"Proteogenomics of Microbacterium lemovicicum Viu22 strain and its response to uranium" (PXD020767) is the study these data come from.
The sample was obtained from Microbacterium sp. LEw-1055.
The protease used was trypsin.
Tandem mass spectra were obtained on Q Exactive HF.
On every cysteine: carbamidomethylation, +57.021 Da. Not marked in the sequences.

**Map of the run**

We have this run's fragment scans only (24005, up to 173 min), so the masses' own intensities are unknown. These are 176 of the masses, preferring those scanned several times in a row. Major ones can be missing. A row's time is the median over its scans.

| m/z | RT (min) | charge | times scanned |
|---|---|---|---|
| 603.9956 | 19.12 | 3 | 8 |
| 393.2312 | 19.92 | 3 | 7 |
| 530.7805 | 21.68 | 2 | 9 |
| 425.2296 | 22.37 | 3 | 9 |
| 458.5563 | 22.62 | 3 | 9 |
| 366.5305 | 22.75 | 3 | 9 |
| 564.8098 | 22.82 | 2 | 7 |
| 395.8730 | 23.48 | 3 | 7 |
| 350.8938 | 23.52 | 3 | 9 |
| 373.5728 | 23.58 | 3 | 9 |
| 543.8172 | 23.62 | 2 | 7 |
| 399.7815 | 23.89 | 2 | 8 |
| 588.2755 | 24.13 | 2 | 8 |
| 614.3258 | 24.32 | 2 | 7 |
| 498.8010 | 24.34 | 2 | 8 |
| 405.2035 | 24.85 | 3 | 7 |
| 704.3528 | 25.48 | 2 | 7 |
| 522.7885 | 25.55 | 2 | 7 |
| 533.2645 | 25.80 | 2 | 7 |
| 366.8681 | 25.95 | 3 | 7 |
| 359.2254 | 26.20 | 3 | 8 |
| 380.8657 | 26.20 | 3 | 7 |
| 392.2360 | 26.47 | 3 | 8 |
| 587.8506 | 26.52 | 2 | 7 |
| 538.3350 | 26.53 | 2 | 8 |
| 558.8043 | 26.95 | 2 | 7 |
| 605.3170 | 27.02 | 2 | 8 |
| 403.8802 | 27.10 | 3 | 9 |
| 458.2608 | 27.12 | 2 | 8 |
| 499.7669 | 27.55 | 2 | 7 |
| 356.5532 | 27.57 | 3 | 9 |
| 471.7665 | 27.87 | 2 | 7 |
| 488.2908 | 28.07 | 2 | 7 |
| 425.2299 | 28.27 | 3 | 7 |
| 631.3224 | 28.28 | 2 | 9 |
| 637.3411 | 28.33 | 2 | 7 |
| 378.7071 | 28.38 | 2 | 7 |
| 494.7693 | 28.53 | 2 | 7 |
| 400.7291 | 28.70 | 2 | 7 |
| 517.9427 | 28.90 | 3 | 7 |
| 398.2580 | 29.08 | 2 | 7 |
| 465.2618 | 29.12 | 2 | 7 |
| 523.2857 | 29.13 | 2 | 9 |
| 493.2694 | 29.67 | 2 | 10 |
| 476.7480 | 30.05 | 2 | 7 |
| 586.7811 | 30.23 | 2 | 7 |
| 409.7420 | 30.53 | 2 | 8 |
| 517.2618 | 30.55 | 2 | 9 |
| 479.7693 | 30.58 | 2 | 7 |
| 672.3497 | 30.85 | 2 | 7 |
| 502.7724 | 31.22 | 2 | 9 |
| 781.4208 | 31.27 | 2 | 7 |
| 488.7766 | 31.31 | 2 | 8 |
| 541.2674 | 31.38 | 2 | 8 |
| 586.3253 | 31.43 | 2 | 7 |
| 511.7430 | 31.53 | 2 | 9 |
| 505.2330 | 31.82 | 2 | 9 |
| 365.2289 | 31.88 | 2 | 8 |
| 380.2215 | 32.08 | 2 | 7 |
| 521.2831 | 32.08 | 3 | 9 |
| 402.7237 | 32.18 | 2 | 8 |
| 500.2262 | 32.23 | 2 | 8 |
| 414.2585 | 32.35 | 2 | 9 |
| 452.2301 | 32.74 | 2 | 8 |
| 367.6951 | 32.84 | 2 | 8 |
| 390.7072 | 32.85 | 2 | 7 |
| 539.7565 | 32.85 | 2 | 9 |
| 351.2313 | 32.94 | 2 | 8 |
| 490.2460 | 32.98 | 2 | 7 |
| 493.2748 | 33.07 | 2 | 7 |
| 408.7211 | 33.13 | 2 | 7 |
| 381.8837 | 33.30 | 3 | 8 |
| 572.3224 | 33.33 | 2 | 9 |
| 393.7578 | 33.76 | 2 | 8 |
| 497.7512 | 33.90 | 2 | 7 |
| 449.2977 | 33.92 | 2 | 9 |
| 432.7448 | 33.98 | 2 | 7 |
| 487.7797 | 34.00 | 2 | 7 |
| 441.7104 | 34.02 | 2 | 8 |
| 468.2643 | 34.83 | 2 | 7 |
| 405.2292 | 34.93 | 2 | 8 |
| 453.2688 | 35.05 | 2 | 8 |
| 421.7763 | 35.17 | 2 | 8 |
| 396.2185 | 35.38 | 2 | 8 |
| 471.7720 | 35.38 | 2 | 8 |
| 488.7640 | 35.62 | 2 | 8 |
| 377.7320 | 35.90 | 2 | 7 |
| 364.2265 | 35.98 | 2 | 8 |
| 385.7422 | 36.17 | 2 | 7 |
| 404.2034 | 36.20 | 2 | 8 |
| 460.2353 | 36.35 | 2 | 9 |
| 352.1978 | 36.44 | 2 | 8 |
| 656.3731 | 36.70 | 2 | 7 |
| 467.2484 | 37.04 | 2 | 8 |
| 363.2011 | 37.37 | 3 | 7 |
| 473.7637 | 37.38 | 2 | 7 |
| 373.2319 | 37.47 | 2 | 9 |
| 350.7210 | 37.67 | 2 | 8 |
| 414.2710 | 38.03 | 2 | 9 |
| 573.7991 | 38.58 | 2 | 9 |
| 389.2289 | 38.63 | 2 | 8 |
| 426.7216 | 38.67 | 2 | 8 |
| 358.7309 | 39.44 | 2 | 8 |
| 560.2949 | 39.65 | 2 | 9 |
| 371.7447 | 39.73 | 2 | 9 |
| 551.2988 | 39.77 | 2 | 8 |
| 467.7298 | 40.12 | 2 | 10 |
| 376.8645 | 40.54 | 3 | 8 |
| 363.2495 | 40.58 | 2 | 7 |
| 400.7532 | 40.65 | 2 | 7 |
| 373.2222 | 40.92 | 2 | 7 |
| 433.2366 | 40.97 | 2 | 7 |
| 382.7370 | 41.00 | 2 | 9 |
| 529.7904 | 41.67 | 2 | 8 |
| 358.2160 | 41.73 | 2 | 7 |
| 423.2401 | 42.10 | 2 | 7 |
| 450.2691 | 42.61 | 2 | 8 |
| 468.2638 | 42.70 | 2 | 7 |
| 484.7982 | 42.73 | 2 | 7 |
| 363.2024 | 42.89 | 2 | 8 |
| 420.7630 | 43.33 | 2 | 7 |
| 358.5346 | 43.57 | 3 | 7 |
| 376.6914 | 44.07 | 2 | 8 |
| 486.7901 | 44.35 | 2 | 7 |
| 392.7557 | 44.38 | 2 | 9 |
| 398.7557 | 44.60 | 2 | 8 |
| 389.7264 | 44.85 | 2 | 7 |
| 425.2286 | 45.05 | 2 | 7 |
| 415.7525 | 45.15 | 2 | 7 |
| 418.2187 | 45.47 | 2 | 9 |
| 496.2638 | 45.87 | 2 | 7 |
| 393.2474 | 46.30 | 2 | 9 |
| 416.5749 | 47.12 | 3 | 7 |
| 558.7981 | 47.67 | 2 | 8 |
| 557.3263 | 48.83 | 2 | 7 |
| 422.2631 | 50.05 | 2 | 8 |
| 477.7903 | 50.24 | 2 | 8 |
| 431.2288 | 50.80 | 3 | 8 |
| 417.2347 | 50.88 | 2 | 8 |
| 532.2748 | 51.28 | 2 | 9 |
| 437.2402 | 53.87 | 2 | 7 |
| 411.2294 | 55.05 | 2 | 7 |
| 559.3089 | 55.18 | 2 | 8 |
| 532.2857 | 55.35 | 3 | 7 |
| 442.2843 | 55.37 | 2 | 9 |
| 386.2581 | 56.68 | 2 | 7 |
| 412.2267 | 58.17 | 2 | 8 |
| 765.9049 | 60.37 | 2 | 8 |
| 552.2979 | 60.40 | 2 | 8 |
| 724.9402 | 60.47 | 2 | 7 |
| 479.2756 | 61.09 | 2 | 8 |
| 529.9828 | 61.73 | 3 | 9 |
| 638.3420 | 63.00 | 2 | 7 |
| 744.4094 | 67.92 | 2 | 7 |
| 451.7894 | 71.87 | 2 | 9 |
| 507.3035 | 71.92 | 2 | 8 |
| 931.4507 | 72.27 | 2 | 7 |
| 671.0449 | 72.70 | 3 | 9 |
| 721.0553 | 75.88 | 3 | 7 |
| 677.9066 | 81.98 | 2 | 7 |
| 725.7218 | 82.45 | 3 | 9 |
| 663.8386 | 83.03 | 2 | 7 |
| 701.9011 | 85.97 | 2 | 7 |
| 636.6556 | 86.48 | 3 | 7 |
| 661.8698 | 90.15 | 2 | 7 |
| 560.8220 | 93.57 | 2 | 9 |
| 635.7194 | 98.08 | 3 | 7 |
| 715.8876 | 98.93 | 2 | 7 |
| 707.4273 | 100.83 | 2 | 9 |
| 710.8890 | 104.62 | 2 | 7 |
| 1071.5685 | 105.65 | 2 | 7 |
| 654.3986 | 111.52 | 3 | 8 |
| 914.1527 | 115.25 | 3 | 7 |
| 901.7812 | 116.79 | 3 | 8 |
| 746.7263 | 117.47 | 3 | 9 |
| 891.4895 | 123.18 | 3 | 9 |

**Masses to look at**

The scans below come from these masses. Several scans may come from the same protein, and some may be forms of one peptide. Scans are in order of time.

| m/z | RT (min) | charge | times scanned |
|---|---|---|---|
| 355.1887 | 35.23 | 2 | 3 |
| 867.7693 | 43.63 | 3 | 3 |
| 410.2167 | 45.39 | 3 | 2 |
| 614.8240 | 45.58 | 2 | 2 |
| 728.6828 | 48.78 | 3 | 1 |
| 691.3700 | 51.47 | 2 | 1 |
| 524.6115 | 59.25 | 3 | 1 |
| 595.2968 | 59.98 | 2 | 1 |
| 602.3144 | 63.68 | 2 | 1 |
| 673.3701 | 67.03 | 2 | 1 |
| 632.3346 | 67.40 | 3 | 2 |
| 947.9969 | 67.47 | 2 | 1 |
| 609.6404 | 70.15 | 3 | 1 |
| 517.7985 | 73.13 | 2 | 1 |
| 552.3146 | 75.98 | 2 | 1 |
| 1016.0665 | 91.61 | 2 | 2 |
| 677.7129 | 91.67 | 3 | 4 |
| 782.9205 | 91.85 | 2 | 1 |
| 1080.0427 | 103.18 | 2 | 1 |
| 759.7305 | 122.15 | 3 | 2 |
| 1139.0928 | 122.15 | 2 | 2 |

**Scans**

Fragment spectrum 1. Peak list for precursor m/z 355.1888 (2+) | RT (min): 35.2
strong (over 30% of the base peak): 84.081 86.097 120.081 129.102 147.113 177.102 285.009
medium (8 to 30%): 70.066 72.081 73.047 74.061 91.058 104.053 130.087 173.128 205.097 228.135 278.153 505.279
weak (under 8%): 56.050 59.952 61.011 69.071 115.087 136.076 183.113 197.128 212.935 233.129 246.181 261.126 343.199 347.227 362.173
Hits:
1. GFAGVMK (95%)
Source protein: Large ribosomal subunit protein uL3 (rplC, A0AAJ5V914, Microbacterium maritypicum)
Fragment assignments:
- 120.081: immonium F
- 177.102: a2
- 84.081: immonium K-NH3
- 129.102: y1-H2O
- 147.113: y1
- 72.081: immonium V
- 278.153: y2
- 130.087: y1-NH3
- 228.135: internal-AGV
- 104.053: immonium M
- 205.097: b2
- 505.279: y5
- 261.126: y2-NH3

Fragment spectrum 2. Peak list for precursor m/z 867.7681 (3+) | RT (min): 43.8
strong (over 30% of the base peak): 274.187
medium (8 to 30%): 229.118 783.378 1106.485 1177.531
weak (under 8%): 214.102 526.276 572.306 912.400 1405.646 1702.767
Hits:
1. KTAAAEVETPVVEVAGHEGAEHDVR (90%)
Fragment assignments:
- 274.187: y2
- 1177.531: y11
- 1106.485: y10
- 783.378: y7
- 229.118: internal-EV
- 1405.646: y13
- 526.276: y4
- 572.306: b6
- 912.400: y8

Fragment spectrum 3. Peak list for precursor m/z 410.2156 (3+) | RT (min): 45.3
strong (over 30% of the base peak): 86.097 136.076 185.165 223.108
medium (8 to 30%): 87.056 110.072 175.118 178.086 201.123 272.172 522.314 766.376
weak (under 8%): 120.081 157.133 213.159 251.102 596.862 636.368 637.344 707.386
Hits:
1. SYLVEDIHPR (99%)
Fragment assignments:
- 86.097: immonium L/I
- 223.108: a2
- 136.076: immonium Y
- 185.165: internal-LV-CO
- 110.072: immonium H
- 175.118: y1
- 272.172: y2
- 522.314: y4
- 766.376: y6
- 251.102: b2
- 637.344: y5
- 213.159: internal-LV

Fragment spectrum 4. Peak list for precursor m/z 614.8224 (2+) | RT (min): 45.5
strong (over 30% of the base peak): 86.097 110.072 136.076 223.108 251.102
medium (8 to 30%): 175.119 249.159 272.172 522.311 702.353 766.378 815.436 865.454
Same neutral mass as scan 3, at another charge and at about the same time. The peaks in common include scan 3's b2, y1, y2, y4 and y6.
Hits:
1. SYLVEDIHPR (99%)
Fragment assignments:
- 110.072: immonium H
- 223.108: a2
- 86.097: immonium L/I
- 251.102: b2
- 136.076: immonium Y
- 175.119: y1
- 766.378: y6
- 865.454: y7
- 522.311: y4
- 272.172: y2

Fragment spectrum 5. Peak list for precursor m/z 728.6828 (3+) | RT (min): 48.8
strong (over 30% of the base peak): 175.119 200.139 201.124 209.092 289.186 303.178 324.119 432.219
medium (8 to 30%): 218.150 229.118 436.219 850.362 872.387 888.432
Hits:
1. AKQLGYDNFDRDLTDEQR (90%)
Fragment assignments:
- 303.178: y2
- 175.119: y1
- 200.139: b2
- 432.219: y3
- 201.124: internal-DL-CO
- 872.387: y14²⁺
- 229.118: internal-DL

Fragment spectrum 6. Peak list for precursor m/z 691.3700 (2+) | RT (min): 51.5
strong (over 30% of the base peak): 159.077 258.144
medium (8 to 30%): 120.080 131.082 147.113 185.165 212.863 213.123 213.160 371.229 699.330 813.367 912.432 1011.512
Hits:
1. SAVLVVNSGSSSFK (99%)
Fragment assignments:
- 258.144: b3
- 159.077: b2
- 185.165: internal-VL-CO
- 371.229: b4
- 213.160: internal-VL
- 131.082: a2
- 1011.512: y10
- 147.113: y1
- 912.432: y9
- 120.080: immonium F
- 699.330: y7
- 813.367: y8

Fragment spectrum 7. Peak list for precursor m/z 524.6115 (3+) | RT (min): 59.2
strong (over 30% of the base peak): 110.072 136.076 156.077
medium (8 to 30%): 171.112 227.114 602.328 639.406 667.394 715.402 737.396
Hits:
1. IGAVEIDHAYAGLSR (60%)
Fragment assignments:
- 110.072: immonium H
- 136.076: immonium Y
- 171.112: b2
- 737.396: y7

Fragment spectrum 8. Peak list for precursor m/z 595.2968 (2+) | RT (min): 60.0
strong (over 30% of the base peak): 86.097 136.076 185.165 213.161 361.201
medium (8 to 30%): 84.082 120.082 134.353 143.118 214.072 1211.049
Hits:
1. IVAVDTDDWR (60%)
Fragment assignments:
- 86.097: immonium L/I
- 185.165: a2
- 361.201: y2
- 213.161: b2

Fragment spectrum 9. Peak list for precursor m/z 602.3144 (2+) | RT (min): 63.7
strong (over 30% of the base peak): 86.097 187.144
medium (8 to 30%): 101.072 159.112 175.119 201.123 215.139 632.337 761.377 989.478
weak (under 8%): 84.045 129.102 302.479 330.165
Hits:
1. TLDLETGLADR (99%)
Fragment assignments:
- 187.144: a2
- 86.097: immonium L/I
- 632.337: y6
- 175.119: y1
- 215.139: b2
- 989.478: y9
- 761.377: y7
- 330.165: b3
- 84.045: immonium E-H2O

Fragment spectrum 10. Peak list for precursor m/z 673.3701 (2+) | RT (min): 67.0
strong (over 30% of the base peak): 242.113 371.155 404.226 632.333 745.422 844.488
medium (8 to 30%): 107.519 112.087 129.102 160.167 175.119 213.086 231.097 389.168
Hits:
1. TGTEIVLIDTAGR (99%)
Fragment assignments:
- 844.488: y8
- 404.226: y4
- 745.422: y7
- 632.333: y6
- 242.113: b3-H2O
- 371.155: b4-H2O
- 213.086: internal-TE-H2O
- 231.097: internal-TE
- 175.119: y1
- 389.168: b4
- 112.087: immonium R-NH3

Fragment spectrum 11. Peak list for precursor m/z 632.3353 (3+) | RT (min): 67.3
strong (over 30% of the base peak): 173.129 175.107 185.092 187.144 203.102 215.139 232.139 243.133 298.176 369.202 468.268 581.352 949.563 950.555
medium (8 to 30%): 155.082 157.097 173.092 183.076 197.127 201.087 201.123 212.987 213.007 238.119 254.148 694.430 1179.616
Hits:
1. TTIEATVDDPGTILVHGR (90%)
Fragment assignments:
- 949.563: y9
- 173.129: internal-TV-CO
- 369.202: y3
- 581.352: y5
- 203.102: b2
- 243.133: internal-IE
- 185.092: b2-H2O
- 187.144: internal-TI-CO
- 298.176: b3-H2O
- 232.139: y2
- 215.139: internal-TI
- 175.107: a2
- 468.268: y4
- 694.430: y6
- 173.092: internal-AT
- 201.123: internal-TV
- 1179.616: y11
- 197.127: internal-TI-H2O
- 201.087: internal-EA
- 155.082: internal-PG
- 183.076: internal-EA-H2O

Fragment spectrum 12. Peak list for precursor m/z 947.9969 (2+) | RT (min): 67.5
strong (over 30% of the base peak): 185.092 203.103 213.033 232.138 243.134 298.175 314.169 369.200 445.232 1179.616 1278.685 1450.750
Same neutral mass as scan 11, at another charge and at about the same time. The peaks in common include that scan's b2, y2, y3 and y11.
Hits:
1. TTIEATVDDPGTILVHGR (90%)
Fragment assignments:
- 298.175: b3-H2O
- 203.103: b2
- 369.200: y3
- 185.092: b2-H2O
- 1278.685: y12
- 243.134: internal-IE
- 1179.616: y11
- 232.138: y2
- 445.232: b4
- 314.169: internal-IEA

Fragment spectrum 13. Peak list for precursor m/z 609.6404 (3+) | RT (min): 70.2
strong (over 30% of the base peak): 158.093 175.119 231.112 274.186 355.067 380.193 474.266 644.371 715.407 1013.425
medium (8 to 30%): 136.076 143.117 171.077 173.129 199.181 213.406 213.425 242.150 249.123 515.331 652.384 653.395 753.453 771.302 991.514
Hits:
1. EIHFANDADVAGIAEVR (90%)
Fragment assignments:
- 644.371: y6
- 175.119: y1
- 715.407: y7
- 474.266: y4
- 274.186: y2
- 1013.425: b9
- 380.193: b3
- 158.093: y1-NH3
- 242.150: internal-AGI

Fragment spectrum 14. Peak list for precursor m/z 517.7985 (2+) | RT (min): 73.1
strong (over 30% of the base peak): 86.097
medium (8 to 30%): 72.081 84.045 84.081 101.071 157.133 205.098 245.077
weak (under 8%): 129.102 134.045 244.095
Hits:
1. KIFSILAQD (60%)
Fragment assignments:
- 86.097: immonium L/I
- 84.081: immonium K-NH3
- 84.045: immonium Q-NH3
- 101.071: immonium Q
- 245.077: y2-NH3
- 244.095: y2-H2O
- 134.045: y1

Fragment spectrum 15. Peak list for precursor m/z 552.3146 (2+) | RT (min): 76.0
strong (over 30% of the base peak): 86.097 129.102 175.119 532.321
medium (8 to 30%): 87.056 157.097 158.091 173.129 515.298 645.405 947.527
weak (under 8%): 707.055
Hits:
1. GVSTNIPFLR (90%)
Fragment assignments:
- 129.102: a2
- 532.321: y4
- 86.097: immonium L/I
- 175.119: y1
- 157.097: b2
- 87.056: immonium N
- 645.405: y5
- 947.527: y8
- 515.298: y4-NH3
- 158.091: y1-NH3

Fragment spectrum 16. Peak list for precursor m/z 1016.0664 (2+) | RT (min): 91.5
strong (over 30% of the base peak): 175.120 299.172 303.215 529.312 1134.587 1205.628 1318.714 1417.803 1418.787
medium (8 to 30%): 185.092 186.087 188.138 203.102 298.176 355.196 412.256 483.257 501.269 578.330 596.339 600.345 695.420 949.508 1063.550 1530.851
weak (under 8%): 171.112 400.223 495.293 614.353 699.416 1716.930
Hits:
1. TTLGQLVLAANSYVAPEKR (99%)
Fragment assignments:
- 1318.714: y12
- 1205.628: y11
- 1134.587: y10
- 299.172: internal-LGQ
- 1417.803: y13
- 529.312: y4
- 303.215: y2
- 175.120: y1
- 600.345: y5
- 1063.550: y9
- 1530.851: y14
- 298.176: b3-H2O
- 185.092: b2-H2O
- 355.196: b4-H2O
- 412.256: internal-LGQL
- 949.508: y8
- 203.102: b2
- 186.087: internal-GQ
- 483.257: b5-H2O
- 501.269: b5
- 695.420: b7-H2O
- 596.339: b6-H2O
- 400.223: internal-TLGQ
- 614.353: b6
- 171.112: internal-LG
- 699.416: y6

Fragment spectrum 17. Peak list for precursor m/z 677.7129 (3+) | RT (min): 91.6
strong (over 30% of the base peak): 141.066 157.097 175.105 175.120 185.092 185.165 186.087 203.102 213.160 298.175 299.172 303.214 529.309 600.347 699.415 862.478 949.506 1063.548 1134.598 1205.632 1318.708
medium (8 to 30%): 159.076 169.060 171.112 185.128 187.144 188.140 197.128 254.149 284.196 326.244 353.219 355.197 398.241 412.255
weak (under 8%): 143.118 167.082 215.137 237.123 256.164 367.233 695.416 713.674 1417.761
Same neutral mass as scan 16, at another charge and at about the same time. Recurring here: that scan's y4, y5, y6, y8, y9, y10, y11 and y12.
Hits:
1. TTLGQLVLAANSYVAPEKR (99%)
Fragment assignments:
- 299.172: internal-LGQ
- 185.092: b2-H2O
- 303.214: y2
- 186.087: internal-GQ
- 600.347: y5
- 203.102: b2
- 175.105: a2
- 529.309: y4
- 699.415: y6
- 1205.632: y11
- 213.160: internal-LV
- 185.165: internal-LV-CO
- 949.506: y8
- 1134.598: y10
- 175.120: y1
- 1063.548: y9
- 862.478: y7
- 1318.708: y12
- 298.175: b3-H2O
- 185.128: internal-LA
- 187.144: internal-TL-CO
- 171.112: internal-LG
- 284.196: internal-VLA
- 326.244: internal-LVL
- 398.241: internal-GQLV
- 197.128: internal-TL-H2O
- 412.255: internal-LGQL
- 355.197: b4-H2O
- 143.118: internal-LG-CO
- 1417.761: y13
- 256.164: internal-LAA
- 695.416: b7-H2O
- 215.137: internal-TL

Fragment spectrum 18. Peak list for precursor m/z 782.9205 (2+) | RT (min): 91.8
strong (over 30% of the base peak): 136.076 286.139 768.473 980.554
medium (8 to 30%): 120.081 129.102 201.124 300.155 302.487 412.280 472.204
Hits:
1. GDLADIPDPALQALR (90%)
Fragment assignments:
- 768.473: y7
- 980.554: y9
- 286.139: b3
- 300.155: internal-DLA
- 472.204: b5

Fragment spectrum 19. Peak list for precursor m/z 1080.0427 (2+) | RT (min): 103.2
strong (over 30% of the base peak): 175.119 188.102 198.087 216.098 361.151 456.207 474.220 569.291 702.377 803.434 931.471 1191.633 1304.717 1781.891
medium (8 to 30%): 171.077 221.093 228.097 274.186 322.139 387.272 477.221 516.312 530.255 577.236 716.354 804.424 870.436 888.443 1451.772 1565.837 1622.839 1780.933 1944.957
Hits:
1. NTYGTGNFLIFQTGEEIVR (99%)
Fragment assignments:
- 1191.633: y10
- 175.119: y1
- 803.434: y7
- 1304.717: y11
- 931.471: y8
- 188.102: a2
- 216.098: b2
- 702.377: y6
- 361.151: b3-H2O
- 198.087: b2-H2O
- 1451.772: y12
- 516.312: y4
- 1622.839: y14
- 1780.933: y16
- 1565.837: y13
- 274.186: y2
- 322.139: internal-TYG
- 387.272: y3
- 577.236: b6-NH3
- 221.093: internal-YG

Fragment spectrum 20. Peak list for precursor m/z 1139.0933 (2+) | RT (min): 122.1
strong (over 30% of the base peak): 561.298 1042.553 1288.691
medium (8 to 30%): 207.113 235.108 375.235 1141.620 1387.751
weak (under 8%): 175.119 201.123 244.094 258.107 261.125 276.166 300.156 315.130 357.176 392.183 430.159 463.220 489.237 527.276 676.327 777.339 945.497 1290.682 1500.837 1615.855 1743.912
Hits:
1. AYLDAGADLVFVPGVLDADVTR (99%)
Fragment assignments:
- 1042.553: y10
- 1288.691: y12
- 561.298: y5
- 375.235: y3
- 1387.751: y13
- 1141.620: y11
- 207.113: a2
- 235.108: b2
- 175.119: y1
- 315.130: internal-DAGA
- 777.339: b8
- 1615.855: y15
- 1743.912: y17
- 244.094: internal-DAG
- 676.327: y6
- 357.176: internal-LDAG
- 276.166: y2
- 1500.837: y14
- 300.156: internal-LDA
- 463.220: b4
- 392.183: internal-YLD
- 945.497: y9
- 201.123: internal-VT

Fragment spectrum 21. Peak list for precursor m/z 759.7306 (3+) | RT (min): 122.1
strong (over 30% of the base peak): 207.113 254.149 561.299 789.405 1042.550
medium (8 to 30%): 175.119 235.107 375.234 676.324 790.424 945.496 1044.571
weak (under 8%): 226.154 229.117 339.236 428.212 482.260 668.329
Same neutral mass as scan 20, in a different charge state and at about the same time. The peaks in common include scan 20's b2, y1, y3, y5, y6, y9 and y10.
Hits:
1. AYLDAGADLVFVPGVLDADVTR (90%)
Fragment assignments:
- 1042.550: y10
- 561.299: y5
- 207.113: a2
- 254.149: internal-VPG
- 789.405: y7
- 676.324: y6
- 945.496: y9
- 235.107: b2
- 375.234: y3
- 175.119: y1
- 482.260: internal-PGVLD
- 229.117: internal-LD

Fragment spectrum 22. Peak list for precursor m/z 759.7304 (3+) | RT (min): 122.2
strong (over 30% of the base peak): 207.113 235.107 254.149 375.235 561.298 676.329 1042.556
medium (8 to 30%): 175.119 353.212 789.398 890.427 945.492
The same precursor as scan 21 and at about the same time. Shared peaks include scan 21's b2, y1, y3, y5, y6, y7, y9 and y10.
Hits:
1. AYLDAGADLVFVPGVLDADVTR (90%)
Fragment assignments:
- 1042.556: y10
- 561.298: y5
- 254.149: internal-VPG
- 207.113: a2
- 375.235: y3
- 235.107: b2
- 676.329: y6
- 945.492: y9
- 789.398: y7
- 890.427: b9
- 175.119: y1

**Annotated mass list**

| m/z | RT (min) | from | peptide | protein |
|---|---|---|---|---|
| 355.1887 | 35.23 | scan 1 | GFAGVMK | rplC |
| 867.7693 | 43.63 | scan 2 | KTAAAEVETPVVEVAGHEGAEHDVR | - |
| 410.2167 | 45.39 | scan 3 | SYLVEDIHPR | - |
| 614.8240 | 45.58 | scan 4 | SYLVEDIHPR | - |
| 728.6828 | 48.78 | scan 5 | AKQLGYDNFDRDLTDEQR | - |
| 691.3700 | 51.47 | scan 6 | SAVLVVNSGSSSFK | - |
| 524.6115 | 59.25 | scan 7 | IGAVEIDHAYAGLSR (uncertain) | - |
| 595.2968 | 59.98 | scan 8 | IVAVDTDDWR (uncertain) | - |
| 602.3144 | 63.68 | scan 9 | TLDLETGLADR | - |
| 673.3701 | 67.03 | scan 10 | TGTEIVLIDTAGR | - |
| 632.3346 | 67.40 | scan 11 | TTIEATVDDPGTILVHGR | - |
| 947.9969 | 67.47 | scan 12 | TTIEATVDDPGTILVHGR | - |
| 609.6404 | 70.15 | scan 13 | EIHFANDADVAGIAEVR | - |
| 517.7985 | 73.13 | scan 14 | KIFSILAQD (uncertain) | - |
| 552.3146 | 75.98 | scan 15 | GVSTNIPFLR | - |
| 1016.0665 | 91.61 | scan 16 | TTLGQLVLAANSYVAPEKR | - |
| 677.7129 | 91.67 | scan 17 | TTLGQLVLAANSYVAPEKR | - |
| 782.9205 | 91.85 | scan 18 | GDLADIPDPALQALR | - |
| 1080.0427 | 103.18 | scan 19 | NTYGTGNFLIFQTGEEIVR | - |
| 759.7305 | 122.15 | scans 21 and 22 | AYLDAGADLVFVPGVLDADVTR | - |
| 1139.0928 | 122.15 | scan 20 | AYLDAGADLVFVPGVLDADVTR | - |